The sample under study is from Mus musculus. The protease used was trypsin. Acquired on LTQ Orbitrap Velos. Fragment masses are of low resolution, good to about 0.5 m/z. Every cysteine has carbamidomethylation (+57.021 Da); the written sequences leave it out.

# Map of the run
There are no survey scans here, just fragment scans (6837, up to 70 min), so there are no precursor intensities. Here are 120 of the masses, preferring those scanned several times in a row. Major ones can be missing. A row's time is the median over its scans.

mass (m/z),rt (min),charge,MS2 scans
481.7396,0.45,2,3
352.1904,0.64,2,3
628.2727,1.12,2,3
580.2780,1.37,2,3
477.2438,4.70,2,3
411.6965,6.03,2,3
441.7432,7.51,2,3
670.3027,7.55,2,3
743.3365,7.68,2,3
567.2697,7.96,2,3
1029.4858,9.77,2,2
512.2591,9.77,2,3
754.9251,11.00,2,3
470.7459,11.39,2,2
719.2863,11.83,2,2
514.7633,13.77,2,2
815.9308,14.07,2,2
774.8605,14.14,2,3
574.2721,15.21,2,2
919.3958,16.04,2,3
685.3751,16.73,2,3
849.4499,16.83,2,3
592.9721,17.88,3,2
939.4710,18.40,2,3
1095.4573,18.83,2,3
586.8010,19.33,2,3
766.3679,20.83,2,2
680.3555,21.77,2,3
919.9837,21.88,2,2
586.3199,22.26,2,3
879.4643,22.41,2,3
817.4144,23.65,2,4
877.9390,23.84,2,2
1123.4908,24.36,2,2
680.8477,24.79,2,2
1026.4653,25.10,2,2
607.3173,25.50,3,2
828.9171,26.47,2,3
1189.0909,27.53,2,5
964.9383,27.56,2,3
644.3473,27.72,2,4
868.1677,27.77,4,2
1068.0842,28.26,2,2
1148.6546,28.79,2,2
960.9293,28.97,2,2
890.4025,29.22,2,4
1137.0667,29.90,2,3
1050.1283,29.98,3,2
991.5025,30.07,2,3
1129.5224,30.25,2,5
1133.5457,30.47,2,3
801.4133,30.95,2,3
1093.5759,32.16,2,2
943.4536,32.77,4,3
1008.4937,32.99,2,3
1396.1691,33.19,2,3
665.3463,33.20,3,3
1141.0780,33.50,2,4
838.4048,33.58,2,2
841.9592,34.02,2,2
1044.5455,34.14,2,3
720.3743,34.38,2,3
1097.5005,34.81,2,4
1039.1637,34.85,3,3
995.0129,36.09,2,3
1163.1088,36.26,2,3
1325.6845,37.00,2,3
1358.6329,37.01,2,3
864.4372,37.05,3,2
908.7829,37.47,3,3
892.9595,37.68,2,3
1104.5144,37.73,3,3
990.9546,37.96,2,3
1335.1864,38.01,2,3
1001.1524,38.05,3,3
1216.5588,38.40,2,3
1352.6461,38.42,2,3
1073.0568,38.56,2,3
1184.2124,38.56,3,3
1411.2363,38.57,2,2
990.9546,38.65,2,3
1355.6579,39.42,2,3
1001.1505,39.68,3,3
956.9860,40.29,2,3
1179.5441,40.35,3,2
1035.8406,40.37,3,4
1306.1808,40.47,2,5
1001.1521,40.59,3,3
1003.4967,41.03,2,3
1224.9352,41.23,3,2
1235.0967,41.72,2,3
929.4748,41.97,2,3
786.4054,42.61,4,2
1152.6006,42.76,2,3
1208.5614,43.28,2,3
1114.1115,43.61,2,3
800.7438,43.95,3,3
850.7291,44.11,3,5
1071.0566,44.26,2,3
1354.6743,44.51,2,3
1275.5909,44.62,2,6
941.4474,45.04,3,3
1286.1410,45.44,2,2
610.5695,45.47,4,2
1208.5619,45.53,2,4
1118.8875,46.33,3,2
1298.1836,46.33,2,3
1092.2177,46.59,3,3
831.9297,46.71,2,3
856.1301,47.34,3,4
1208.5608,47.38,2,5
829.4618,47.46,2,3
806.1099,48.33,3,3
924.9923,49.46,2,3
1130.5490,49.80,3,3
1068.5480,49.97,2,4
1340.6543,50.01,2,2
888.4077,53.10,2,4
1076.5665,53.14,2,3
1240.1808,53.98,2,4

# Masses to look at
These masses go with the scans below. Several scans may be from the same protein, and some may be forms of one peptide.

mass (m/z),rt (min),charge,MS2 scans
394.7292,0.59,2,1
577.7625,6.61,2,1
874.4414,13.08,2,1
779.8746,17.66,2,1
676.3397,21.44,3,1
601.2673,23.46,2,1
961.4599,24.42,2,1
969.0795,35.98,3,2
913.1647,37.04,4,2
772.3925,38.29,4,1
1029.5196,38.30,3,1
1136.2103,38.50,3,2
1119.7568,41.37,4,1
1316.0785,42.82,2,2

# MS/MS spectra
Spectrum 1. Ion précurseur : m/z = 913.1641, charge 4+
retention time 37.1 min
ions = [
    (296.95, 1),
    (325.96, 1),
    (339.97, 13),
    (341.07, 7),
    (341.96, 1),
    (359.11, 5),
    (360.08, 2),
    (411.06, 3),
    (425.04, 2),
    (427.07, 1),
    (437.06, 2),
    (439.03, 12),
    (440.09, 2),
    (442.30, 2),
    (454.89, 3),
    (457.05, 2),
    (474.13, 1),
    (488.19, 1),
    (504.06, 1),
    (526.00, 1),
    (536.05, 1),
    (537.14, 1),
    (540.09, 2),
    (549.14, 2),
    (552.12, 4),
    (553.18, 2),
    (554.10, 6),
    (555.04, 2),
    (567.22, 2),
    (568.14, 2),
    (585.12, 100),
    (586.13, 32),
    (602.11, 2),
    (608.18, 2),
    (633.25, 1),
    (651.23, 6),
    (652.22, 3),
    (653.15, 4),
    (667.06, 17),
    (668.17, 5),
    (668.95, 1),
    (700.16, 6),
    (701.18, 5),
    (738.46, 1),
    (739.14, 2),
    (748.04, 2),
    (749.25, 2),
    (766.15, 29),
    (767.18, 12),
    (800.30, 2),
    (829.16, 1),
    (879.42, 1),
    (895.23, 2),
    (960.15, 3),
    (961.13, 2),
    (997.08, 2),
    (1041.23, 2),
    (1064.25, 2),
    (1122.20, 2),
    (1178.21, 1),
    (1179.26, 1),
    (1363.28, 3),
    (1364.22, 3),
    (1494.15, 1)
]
Labelled peaks: 700.16 = y5 | 960.15 = y7 +ME | 1363.28 = b12 | 554.10 = y4-H2O | 555.04 = y4-H2O 13C | 961.13 = y7 13C | 1364.22 = b12 13C
Peptide: IQVFEKGDFNGQMYETTEDCPSIMEQFHLR
Confidence: fairly confident, 90%
Other possibilities: n/a
Source protein: Gamma-crystallin S (Crygs, O35486)

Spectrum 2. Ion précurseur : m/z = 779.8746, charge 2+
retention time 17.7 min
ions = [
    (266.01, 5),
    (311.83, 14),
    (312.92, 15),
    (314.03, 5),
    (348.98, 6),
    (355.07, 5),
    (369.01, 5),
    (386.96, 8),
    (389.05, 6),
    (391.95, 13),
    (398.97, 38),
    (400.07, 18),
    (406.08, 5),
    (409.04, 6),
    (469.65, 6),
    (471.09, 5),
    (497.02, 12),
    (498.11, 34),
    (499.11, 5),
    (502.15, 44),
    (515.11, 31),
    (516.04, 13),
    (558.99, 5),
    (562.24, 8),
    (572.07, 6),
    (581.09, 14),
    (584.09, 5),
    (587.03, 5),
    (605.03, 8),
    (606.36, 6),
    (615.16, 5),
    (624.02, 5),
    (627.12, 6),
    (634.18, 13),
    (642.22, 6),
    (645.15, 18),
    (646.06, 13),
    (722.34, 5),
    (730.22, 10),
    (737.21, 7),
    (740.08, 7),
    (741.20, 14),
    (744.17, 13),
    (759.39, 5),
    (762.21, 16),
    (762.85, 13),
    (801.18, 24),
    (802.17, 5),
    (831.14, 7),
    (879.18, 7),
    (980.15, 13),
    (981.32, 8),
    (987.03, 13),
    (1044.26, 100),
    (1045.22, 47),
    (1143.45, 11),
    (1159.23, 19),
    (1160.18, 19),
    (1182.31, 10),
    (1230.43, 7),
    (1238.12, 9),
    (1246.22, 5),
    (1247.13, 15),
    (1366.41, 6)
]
Labelled peaks: 498.11 = b5 | 645.15 = b6 +M(ox) | 1044.26 = y9-NH3 | 627.12 = b6-H2O | 1366.41 = b13-H2O | 311.83 = b3 or y2 | 1247.13 = y11 or b12 | 499.11 = b5 13C | 1045.22 = y9-NH3 13C
Peptide: (pyro)-QVTGEM(ox)TPPLHGHR
Confidence: leaning, 80%
Other possibilities: other [doubtful, 20%]
Source protein: Roundabout homolog 3 (Robo3, Q9Z2I4), if the peptide is right

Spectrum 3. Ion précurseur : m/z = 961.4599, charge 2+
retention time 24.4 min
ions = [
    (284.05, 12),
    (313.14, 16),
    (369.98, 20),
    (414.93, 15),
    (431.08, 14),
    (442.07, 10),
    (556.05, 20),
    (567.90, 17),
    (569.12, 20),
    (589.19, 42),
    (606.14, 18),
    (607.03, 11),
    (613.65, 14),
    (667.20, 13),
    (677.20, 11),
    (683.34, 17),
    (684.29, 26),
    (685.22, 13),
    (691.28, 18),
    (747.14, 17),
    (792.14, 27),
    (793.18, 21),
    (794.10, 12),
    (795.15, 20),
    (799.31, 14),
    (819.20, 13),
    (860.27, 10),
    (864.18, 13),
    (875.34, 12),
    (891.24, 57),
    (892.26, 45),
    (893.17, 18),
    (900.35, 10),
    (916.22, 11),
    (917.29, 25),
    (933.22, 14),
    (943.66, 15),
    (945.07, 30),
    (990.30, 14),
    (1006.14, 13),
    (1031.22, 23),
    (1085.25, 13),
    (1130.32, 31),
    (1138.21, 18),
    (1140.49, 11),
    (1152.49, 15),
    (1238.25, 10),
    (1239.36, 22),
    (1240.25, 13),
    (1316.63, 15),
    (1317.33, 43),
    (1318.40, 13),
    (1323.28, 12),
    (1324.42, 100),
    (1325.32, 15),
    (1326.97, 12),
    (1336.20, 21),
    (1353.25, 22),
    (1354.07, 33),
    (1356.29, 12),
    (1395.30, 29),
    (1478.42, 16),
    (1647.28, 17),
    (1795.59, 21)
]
Labelled peaks: 606.14 = y5 | 792.14 = y6 +W | 891.24 = y7 +V | 1006.14 = y8 +D | 1238.25 = y10 +TM | 1353.25 = y11 +D | 677.20 = y11²⁺ | 569.12 = b5 | 684.29 = b6 +D | 916.22 = b8 +TM | 1031.22 = b9 +D | 1130.32 = b10 +V | 1316.63 = b11 +W | 589.19 = y5-NH3 | 667.20 = b6-NH3 | 284.05 = a3 | 685.22 = b6 13C
Peptide: VVLEKDTMDVWCNGQK
Confidence: fairly confident, 90%
Other possibilities: n/a
Source protein: Fas apoptotic inhibitory molecule 1 (Faim, Q9WUD8)

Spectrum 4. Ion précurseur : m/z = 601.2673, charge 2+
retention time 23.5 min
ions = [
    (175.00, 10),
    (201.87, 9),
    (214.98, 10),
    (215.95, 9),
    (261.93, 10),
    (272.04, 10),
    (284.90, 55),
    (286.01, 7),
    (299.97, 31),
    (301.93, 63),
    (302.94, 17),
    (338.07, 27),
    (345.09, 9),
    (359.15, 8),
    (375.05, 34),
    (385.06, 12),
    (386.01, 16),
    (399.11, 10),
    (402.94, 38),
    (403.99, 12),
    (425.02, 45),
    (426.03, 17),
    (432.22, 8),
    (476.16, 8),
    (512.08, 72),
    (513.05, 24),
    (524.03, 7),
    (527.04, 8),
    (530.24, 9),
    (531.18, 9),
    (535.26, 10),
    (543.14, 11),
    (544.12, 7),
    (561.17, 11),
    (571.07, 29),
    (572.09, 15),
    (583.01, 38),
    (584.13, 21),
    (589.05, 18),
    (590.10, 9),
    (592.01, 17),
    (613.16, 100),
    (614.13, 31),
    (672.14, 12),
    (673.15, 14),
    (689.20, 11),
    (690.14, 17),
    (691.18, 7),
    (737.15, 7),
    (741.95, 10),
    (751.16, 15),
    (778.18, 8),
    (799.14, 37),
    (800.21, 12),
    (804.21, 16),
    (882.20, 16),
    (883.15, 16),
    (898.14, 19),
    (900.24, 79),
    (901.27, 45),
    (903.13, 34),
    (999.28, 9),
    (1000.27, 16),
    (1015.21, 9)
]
Labelled peaks: 175.00 = y1 +R | 338.07 = y2 +Y | 425.02 = y3 +S | 512.08 = y4 +S | 613.16 = y5 +T | 799.14 = y6 +W | 900.24 = y7 +T | 1015.21 = y8 +D | 301.93 = b2 +WD | 402.94 = b3 +T | 589.05 = b4 +W | 690.14 = b5 +T | 882.20 = y7-H2O | 385.06 = b3-H2O | 571.07 = b4-H2O | 672.14 = b5-H2O | 375.05 = a3 | 999.28 = a8 | 592.01 = precursor-H2O²⁺ | 403.99 = b3 13C | 426.03 = y3 13C | 513.05 = y4 13C | 572.09 = b4-H2O 13C | 590.10 = b4 13C | 614.13 = y5 13C | 691.18 = b5 13C | 800.21 = y6 13C | 901.27 = y7 13C
Peptide: WDTWTSSYR
Confidence: confident, 99%
Other possibilities: n/a
Source protein: Beta-crystallin B1 (Crybb1, Q9WVJ5)

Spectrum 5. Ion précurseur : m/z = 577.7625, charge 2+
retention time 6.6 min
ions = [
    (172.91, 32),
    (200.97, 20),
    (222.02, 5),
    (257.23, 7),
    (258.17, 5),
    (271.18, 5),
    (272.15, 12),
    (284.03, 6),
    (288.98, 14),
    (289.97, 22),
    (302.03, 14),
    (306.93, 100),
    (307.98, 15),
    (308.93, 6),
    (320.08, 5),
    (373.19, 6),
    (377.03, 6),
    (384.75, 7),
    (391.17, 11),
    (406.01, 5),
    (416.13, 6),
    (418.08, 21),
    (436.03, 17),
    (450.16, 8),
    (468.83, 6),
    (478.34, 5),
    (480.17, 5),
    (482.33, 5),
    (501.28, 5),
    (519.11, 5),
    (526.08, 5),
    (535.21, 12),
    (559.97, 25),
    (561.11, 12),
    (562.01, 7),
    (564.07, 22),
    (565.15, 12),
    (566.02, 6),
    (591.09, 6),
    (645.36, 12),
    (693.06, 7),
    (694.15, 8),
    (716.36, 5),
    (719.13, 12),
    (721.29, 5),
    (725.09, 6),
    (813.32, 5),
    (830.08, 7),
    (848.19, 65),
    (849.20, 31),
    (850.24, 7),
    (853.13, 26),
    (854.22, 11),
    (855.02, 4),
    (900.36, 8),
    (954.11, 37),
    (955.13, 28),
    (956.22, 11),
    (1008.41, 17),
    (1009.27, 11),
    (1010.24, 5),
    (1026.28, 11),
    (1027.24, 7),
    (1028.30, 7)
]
Labelled peaks: 306.93 = y2 +CK | 436.03 = y3 +E | 564.07 = y4 +K | 693.06 = y5 +E | 853.13 = y6 +C | 954.11 = y7 +T | 200.97 = b2 +SL | 302.03 = b3 +T | 591.09 = b5 +CE | 719.13 = b6 +K | 848.19 = b7 +E | 288.98 = y2-H2O | 289.97 = y2-NH3 | 284.03 = b3-H2O | 172.91 = a2 | 418.08 = y3-H2O or y6-H2O²⁺ | 849.20 = b7 13C | 854.22 = y6 13C | 955.13 = y7 13C
Peptide: SLTCEKECK
Confidence: confident, 99%
Other possibilities: n/a
Source protein: Odorant-binding protein 1a (Obp1a, Q9D3H2)

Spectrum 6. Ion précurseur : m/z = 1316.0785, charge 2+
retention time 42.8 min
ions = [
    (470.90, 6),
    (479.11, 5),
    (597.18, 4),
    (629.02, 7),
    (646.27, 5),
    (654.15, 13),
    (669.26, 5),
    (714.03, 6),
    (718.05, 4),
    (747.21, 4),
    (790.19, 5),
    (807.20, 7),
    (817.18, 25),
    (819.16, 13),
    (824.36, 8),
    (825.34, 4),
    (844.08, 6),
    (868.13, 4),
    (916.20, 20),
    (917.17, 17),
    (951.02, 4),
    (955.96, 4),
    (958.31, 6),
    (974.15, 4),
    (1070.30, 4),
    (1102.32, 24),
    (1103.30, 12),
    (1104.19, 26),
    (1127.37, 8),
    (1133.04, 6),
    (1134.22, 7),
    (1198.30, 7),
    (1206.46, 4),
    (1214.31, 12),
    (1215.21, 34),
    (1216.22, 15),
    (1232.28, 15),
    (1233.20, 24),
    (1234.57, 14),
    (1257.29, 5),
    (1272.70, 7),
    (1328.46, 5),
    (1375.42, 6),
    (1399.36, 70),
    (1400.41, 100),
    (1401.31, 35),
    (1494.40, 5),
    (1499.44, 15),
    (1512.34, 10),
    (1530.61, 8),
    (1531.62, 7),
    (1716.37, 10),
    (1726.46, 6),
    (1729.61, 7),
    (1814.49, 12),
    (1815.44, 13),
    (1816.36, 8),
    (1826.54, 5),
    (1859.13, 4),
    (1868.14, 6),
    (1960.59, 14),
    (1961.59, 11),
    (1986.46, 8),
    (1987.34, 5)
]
Labelled peaks: 597.18 = y4 | 654.15 = y5 +G | 817.18 = y6 +Y | 916.20 = y7 +V | 1102.32 = y8 +W | 1215.21 = y9 +L | 1399.36 = y11 +PS | 807.20 = y13²⁺ +DV | 646.27 = b6 | 1232.28 = b11 | 1814.49 = b16 | 1198.30 = y9-NH3 | 629.02 = b6-NH3 | 1214.31 = b11-H2O | 1512.34 = b14-NH3 | 1960.59 = b17-NH3 | 1103.30 = y8 13C | 1216.22 = y9 13C | 1815.44 = b16 13C | 1961.59 = b17-NH3 13C
Peptide: GNTMEIQEDDVPSLWVYGFCDR
Confidence: fairly confident, 90%
Other possibilities: n/a
Source protein: Beta-crystallin B1 (Crybb1, Q9WVJ5)

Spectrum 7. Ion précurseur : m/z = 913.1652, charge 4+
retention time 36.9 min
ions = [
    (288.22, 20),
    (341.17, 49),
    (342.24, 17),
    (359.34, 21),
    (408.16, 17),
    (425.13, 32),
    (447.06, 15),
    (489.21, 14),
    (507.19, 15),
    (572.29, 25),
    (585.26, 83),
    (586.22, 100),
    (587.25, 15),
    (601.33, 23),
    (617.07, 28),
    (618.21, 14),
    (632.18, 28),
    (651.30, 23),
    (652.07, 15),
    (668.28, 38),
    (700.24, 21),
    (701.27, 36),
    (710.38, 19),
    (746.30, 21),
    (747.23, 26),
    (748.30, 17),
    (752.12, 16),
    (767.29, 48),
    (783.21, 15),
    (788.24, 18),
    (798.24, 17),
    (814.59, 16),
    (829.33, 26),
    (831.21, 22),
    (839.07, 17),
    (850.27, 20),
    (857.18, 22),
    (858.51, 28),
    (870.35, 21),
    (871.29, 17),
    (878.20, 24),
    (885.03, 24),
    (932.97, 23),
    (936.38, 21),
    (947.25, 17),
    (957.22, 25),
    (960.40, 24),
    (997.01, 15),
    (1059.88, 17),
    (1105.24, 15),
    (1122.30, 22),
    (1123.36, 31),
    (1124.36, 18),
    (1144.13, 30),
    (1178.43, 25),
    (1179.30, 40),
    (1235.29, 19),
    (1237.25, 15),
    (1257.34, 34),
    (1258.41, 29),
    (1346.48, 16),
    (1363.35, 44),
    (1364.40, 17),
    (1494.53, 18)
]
The same precursor as scan 1 and at about the same time. The peaks in common include that scan's b12, y5 and y7.
Labelled peaks: 288.22 = y2 +LR | 425.13 = y3 +H | 572.29 = y4 +F | 700.24 = y5 +Q | 829.33 = y6 +E | 960.40 = y7 +M | 1257.34 = y10 +PSI | 767.29 = y12²⁺ +DC | 831.21 = y13²⁺ +E | 997.01 = y16²⁺ +ETT | 1144.13 = y18²⁺ +MY | 341.17 = b3 +IQV | 617.07 = b5 +FE | 1178.43 = b10 | 1235.29 = b11 +G | 1363.35 = b12 +Q | 1494.53 = b13 +M | 1059.88 = b18²⁺ | 408.16 = y3-NH3 | 1346.48 = b12-NH3 | 618.21 = b5 13C | 1258.41 = y10 13C | 1364.40 = b12 13C
Peptide: IQVFEKGDFNGQMYETTEDCPSIMEQFHLR
Confidence: confident, 99%
Other possibilities: n/a
Source protein: Gamma-crystallin S (Crygs, O35486)

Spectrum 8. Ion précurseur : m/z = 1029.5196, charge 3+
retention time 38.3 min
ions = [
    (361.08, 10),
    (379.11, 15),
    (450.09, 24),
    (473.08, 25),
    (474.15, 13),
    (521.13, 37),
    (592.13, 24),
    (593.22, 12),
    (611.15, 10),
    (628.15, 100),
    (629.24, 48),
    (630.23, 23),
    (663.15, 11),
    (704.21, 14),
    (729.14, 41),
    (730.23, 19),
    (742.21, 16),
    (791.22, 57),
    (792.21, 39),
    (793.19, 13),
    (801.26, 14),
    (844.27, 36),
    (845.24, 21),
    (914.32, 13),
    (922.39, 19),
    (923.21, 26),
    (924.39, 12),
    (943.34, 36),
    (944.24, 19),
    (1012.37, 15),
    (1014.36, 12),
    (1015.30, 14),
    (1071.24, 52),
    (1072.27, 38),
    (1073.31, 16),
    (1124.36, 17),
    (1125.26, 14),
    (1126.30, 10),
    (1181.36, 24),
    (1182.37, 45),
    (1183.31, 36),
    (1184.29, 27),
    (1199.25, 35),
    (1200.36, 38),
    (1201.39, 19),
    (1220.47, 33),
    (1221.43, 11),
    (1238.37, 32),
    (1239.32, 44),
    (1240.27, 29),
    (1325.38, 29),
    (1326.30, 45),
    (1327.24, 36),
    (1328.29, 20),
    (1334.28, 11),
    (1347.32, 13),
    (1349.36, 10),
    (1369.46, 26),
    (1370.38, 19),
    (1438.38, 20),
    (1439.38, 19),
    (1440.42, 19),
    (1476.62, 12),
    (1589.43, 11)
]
Labelled peaks: 379.11 = y3 +FGR | 450.09 = y4 +A | 521.13 = y5 +A | 592.13 = y6 +A | 729.14 = y7 +H | 844.27 = y8 +D | 943.34 = y9 +V | 1014.36 = y10 +A | 1071.24 = y11 +G | 1199.25 = y12 +Q | 1369.46 = y14 +GI | 704.21 = b7 | 1347.32 = b12 | 1476.62 = b13 +E | 1589.43 = b14 +L | 361.08 = y3-H2O | 1181.36 = y12-H2O | 801.26 = b8-NH3 | 593.22 = y6 13C | 730.23 = y7 13C | 845.24 = y8 13C | 1072.27 = y11 13C | 1370.38 = y14 13C
Peptide: ALLGYADNQCKLELQGIQGAVDHAAAFGR
Confidence: confident, 99%
Other possibilities: n/a
Source protein: Glyoxalase domain-containing protein 4 (Glod4, Q9CPV4)

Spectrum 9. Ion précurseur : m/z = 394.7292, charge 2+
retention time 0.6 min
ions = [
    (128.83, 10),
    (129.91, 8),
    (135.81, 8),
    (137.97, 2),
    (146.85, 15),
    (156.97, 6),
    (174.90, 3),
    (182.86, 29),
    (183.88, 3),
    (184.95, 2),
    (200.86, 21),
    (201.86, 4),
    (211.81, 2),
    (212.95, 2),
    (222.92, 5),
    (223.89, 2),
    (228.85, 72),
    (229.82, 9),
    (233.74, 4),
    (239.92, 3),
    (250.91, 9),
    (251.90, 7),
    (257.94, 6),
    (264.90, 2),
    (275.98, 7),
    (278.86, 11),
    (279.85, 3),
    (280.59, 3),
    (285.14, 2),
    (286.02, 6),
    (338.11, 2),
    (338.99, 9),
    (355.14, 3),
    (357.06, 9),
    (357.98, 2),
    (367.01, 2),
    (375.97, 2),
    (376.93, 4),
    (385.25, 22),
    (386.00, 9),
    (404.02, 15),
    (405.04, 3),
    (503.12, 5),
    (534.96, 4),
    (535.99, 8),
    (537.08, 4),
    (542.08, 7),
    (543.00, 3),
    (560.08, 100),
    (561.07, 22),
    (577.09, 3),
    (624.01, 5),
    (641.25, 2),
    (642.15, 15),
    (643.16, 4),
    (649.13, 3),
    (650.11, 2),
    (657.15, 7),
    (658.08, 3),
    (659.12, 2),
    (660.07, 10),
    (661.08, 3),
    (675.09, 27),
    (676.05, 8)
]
Labelled peaks: 146.85 = y1 +K | 275.98 = y2 +E | 404.02 = y3 +K | 503.12 = y4 +V | 560.08 = y5 +G | 675.09 = y6 +D | 228.85 = b2 +LD | 286.02 = b3 +G | 642.15 = b6 +VKE | 128.83 = y1-H2O | 542.08 = y5-H2O | 657.15 = y6-H2O | 367.01 = b4-H2O | 200.86 = a2 | 405.04 = y3 13C | 561.07 = y5 13C | 643.16 = b6 13C | 676.05 = y6 13C
Peptide: LDGVKEK
Confidence: confident, 99%
Other possibilities: n/a
Source protein: Albumin (Alb, P07724)

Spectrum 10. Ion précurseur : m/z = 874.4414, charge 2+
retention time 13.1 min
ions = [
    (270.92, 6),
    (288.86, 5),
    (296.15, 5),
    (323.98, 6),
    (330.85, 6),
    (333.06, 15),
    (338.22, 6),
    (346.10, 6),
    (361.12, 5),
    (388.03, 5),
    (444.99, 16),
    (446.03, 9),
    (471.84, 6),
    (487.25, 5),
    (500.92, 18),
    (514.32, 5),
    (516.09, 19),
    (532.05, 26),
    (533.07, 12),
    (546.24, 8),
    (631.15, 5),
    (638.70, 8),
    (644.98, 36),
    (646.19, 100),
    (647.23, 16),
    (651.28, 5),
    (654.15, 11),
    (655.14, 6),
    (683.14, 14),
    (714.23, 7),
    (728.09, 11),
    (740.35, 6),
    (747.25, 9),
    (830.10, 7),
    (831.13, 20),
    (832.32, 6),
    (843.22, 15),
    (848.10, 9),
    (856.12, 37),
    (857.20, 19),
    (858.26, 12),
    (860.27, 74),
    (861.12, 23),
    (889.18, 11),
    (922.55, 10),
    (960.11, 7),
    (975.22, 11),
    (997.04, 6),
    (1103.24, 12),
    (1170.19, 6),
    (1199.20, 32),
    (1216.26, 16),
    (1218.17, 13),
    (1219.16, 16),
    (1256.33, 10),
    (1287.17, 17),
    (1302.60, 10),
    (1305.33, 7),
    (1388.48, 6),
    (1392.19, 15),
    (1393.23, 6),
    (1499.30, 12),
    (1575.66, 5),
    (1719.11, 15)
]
Labelled peaks: 361.12 = y2 +WR | 532.05 = y4 +GN | 860.27 = y7 +QSL | 975.22 = y8 +D | 1218.17 = y10 +DK | 1305.33 = y11 +S | 1392.19 = y12 +S | 1216.26 = b11 | 714.23 = y6-H2O | 843.22 = y7-NH3 | 1287.17 = y11-H2O | 1199.20 = b11-NH3 | 1256.33 = b12-NH3 | 644.98 = y5 or b6 | 1103.24 = y9 or b10 | 533.07 = y4 13C | 861.12 = y7 13C | 1393.23 = y12 13C
Peptide: LKNSSDKDQSLGNWR
Confidence: confident, 99%
Other possibilities: n/a
Source protein: Lamin-B2 (Lmnb2, P21619)

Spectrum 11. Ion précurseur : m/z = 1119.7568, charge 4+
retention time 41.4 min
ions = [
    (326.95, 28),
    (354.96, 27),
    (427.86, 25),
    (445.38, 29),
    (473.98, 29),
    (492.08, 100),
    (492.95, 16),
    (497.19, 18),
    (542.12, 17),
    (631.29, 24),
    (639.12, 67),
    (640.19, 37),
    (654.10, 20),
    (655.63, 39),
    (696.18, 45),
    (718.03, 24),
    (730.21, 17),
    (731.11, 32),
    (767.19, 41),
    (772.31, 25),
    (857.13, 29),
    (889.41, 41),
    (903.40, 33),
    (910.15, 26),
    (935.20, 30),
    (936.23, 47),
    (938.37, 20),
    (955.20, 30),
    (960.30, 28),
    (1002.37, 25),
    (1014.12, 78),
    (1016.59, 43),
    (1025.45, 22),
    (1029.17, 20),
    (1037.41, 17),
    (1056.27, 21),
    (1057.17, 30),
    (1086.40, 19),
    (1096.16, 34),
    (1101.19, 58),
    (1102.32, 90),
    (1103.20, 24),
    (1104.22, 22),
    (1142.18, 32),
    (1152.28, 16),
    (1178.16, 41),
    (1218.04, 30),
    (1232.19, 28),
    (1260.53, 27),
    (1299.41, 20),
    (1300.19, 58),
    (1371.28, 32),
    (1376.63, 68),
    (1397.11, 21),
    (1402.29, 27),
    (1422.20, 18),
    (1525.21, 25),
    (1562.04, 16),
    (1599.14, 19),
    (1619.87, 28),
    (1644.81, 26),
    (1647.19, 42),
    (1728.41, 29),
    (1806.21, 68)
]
Labelled peaks: 492.08 = y4 | 639.12 = y5 +F | 767.19 = y6 +Q | 1014.12 = y8 +CS | 1299.41 = y10 +WV | 542.12 = b5 | 772.31 = b7 +DD | 935.20 = b8 +Y | 903.40 = b16²⁺ | 1525.21 = b28²⁺ | 1102.32 = b10-NH3 | 492.95 = y4 13C | 640.19 = y5 13C | 1103.20 = b10-NH3 13C
Peptide: KGELNDDYPSLQAMGWDGTEVGSFHVQSGAWVCSQFPGYR
Confidence: fairly confident, 90%
Other possibilities: n/a
Source protein: Beta-crystallin A4 (Cryba4, Q9JJV0)

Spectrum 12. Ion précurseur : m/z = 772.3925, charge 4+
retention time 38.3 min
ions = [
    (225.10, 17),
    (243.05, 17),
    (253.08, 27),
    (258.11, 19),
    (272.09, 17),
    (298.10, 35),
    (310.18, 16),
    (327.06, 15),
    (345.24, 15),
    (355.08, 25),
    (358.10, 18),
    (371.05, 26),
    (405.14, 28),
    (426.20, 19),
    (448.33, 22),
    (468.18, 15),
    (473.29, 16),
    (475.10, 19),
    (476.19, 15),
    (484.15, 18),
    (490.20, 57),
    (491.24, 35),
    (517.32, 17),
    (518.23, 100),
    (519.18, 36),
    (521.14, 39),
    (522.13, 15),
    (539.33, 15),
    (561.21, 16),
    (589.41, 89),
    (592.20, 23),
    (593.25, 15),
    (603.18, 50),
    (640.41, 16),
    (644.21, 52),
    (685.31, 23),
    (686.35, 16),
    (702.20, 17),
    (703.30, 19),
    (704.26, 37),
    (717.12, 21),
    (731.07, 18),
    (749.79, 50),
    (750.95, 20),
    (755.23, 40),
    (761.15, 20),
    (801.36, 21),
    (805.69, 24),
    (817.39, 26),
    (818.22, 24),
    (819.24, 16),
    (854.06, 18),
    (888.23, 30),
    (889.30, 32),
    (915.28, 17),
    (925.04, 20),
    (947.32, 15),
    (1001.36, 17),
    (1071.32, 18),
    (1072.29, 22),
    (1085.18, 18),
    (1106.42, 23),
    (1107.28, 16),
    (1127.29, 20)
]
The same neutral mass as scan 8, at another charge and at about the same time. Shared peaks include that scan's b7, y5 and y6.
Labelled peaks: 521.14 = y5 | 592.20 = y6 +A | 685.31 = y14²⁺ | 749.79 = y15²⁺ +Q | 298.10 = b3 +ALL | 355.08 = b4 +G | 518.23 = b5 +Y | 704.26 = b7 +AD | 1106.42 = b10 +NQC | 490.20 = a5 | 561.21 = a6 | 1071.32 = y11 or y20²⁺ | 519.18 = b5 13C | 522.13 = y5 13C | 1107.28 = b10 13C
Peptide: ALLGYADNQCKLELQGIQGAVDHAAAFGR
Confidence: confident, 99%
Other possibilities: n/a
Source protein: Glyoxalase domain-containing protein 4 (Glod4, Q9CPV4)

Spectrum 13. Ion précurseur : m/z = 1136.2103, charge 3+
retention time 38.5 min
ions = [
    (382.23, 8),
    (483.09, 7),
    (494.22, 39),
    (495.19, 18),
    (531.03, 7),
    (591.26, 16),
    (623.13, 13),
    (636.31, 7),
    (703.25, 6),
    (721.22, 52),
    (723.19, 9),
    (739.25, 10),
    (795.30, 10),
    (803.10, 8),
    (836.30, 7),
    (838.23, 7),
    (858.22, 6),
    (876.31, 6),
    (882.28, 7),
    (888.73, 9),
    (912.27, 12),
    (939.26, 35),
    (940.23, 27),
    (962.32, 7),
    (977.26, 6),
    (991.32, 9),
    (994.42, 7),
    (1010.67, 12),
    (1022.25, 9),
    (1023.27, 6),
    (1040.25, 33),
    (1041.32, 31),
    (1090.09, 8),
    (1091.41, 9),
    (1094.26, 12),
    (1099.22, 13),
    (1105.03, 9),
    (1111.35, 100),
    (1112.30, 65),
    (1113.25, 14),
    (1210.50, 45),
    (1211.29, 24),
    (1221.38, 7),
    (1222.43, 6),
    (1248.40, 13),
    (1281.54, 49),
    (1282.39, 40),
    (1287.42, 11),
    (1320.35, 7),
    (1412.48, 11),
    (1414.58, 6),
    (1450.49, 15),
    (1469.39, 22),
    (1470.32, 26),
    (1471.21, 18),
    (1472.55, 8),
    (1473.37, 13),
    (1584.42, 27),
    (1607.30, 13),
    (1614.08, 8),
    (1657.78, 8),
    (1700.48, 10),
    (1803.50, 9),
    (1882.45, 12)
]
Labelled peaks: 494.22 = y4 | 795.30 = y6 +WD | 882.28 = y7 +S | 939.26 = y8 +G | 1040.25 = y9 +T | 1111.35 = y10 +A | 1210.50 = y11 +V | 1281.54 = y12 +A | 1412.48 = y13 +M | 1584.42 = y15 +DG | 858.22 = y24³⁺ | 721.22 = b8 | 991.32 = b10 +NR | 1450.49 = b14 | 912.27 = b18²⁺ | 1099.22 = b22²⁺ | 591.26 = y5-H2O | 1022.25 = y9-H2O | 1094.26 = y10-NH3 | 703.25 = b8-H2O | 1320.35 = b13-NH3 | 1469.39 = y14 or y27²⁺ | 1112.30 = y10 13C | 1282.39 = y12 13C
Peptide: AGVLAGHDNRVSCLGVTDDGMAVATGSWDSFLK
Confidence: confident, 99%
Other possibilities: n/a
Source protein: Guanine nucleotide-binding protein G(I)/G(S)/G(T) subunit beta-1 (Gnb1, P62874) (or a close relative)

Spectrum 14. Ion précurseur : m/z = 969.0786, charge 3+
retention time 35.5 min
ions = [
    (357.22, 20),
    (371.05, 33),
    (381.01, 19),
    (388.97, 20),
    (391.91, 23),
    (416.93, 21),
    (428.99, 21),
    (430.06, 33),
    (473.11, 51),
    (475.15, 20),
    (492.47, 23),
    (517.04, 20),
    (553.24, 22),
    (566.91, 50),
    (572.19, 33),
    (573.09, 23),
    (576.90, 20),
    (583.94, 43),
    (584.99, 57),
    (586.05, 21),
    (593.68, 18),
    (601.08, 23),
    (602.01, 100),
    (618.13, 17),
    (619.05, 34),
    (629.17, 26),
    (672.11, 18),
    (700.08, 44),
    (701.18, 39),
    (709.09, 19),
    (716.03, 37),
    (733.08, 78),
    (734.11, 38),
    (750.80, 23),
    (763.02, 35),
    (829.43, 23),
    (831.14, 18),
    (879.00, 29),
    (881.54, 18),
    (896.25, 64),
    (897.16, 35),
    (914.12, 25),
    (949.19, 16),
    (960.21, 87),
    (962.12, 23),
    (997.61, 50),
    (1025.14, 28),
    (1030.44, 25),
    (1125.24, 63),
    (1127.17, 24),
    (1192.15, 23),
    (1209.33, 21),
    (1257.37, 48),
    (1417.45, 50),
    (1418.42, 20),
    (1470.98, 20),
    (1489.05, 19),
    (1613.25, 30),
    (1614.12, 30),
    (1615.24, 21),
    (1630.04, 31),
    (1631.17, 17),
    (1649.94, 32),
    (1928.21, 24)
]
Relative to scan 1, this peptide measures about 744.41 Da lighter. Shared peaks include scan 1's y5 and y7. Shifted by that mass: scan 1's b12 to 619.05 (b6 here).
Labelled peaks: 572.19 = y4 | 700.08 = y5 +Q | 829.43 = y6 +E | 960.21 = y7 +M | 1257.37 = y10 +PSI | 629.17 = y10²⁺ | 1417.45 = y11 +C | 709.09 = y11²⁺ | 831.14 = y13²⁺ +ED | 881.54 = y14²⁺ +T | 763.02 = y18³⁺ | 619.05 = b6 | 416.93 = b4-NH3 | 601.08 = b6-H2O | 602.01 = b6-NH3 | 733.08 = b7-NH3 | 1025.14 = b9-NH3 | 1125.24 = b10-H2O | 734.11 = b7-NH3 13C | 1418.42 = y11 13C
Peptide: GDFNGQMYETTEDCPSIMEQFHLR
Confidence: fairly confident, 90%
Other possibilities: n/a
Source protein: Gamma-crystallin S (Crygs, O35486)

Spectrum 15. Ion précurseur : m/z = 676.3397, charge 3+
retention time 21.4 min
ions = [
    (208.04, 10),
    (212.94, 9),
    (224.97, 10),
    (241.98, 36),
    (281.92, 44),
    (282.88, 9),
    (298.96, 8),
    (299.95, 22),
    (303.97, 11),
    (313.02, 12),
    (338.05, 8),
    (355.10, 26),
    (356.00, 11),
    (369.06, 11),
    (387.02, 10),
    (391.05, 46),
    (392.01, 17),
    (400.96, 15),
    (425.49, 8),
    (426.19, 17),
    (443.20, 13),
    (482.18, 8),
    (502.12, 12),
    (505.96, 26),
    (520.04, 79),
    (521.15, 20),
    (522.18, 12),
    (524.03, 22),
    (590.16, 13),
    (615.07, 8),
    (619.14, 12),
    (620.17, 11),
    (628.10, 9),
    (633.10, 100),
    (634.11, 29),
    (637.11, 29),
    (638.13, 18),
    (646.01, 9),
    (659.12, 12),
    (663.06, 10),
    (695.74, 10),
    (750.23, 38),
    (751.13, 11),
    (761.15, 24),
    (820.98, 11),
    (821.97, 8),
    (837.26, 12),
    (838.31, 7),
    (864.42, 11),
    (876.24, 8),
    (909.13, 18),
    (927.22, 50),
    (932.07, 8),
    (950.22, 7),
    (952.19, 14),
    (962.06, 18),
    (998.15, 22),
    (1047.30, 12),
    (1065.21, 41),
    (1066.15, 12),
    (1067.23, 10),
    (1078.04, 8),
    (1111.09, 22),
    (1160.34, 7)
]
Labelled peaks: 303.97 = y2 +ER | 391.05 = y3 +S | 520.04 = y4 +E | 633.10 = y5 +I | 761.15 = y6 +K | 482.18 = y8²⁺ +SN | 695.74 = y12²⁺ | 820.98 = y14²⁺ +HL | 864.42 = y15²⁺ +S | 299.95 = b3 +SPD | 387.02 = b4 +S | 524.03 = b5 +H | 637.11 = b6 +L | 750.23 = b7 +L | 837.26 = b8 +S | 950.22 = b9 +L | 1065.21 = b10 +D | 927.22 = b17²⁺ | 281.92 = b3-H2O | 369.06 = b4-H2O | 619.14 = b6-H2O | 1047.30 = b10-H2O | 502.12 = y4-H2O or y13³⁺ | 615.07 = y16³⁺ or y5-H2O | 392.01 = y3 13C | 521.15 = y4 13C | 634.11 = y5 13C | 751.13 = b7 13C | 838.31 = b8 13C | 1066.15 = b10 13C
Peptide: SPDSHLLSLDSNKIESER
Confidence: confident, 99%
Other possibilities: n/a
Source protein: Interphotoreceptor matrix proteoglycan 1 (Impg1, Q8R1W8)

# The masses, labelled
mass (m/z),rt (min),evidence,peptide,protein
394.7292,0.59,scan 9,LDGVKEK,Alb
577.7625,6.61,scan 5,SLTCEKECK,Obp1a
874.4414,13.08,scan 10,LKNSSDKDQSLGNWR,Lmnb2
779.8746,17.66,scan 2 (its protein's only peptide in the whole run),(pyro)-QVTGEM(ox)TPPLHGHR (uncertain),"Robo3, if the peptide is right (rests on one peptide)"
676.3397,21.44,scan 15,SPDSHLLSLDSNKIESER,Impg1
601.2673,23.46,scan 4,WDTWTSSYR,Crybb1
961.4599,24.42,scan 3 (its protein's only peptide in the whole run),VVLEKDTMDVWCNGQK,Faim (rests on one peptide)
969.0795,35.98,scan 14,GDFNGQMYETTEDCPSIMEQFHLR,Crygs
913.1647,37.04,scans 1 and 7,IQVFEKGDFNGQMYETTEDCPSIMEQFHLR,Crygs
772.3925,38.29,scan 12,ALLGYADNQCKLELQGIQGAVDHAAAFGR,Glod4
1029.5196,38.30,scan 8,ALLGYADNQCKLELQGIQGAVDHAAAFGR,Glod4
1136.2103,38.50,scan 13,AGVLAGHDNRVSCLGVTDDGMAVATGSWDSFLK,Gnb1 (or a close relative)
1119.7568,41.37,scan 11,KGELNDDYPSLQAMGWDGTEVGSFHVQSGAWVCSQFPGYR,Cryba4
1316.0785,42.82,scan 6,GNTMEIQEDDVPSLWVYGFCDR,Crybb1

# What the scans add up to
- Scans 1, 7 and 14: 2 peptides of Gamma-crystallin S (Crygs, O35486). These scans cover residues 96-125 of its 178 residues.
- Scans 4 and 6: 2 peptides of Beta-crystallin B1 (Crybb1, Q9WVJ5). These scans cover residues 122-130 and 159-180 of its 250 residues.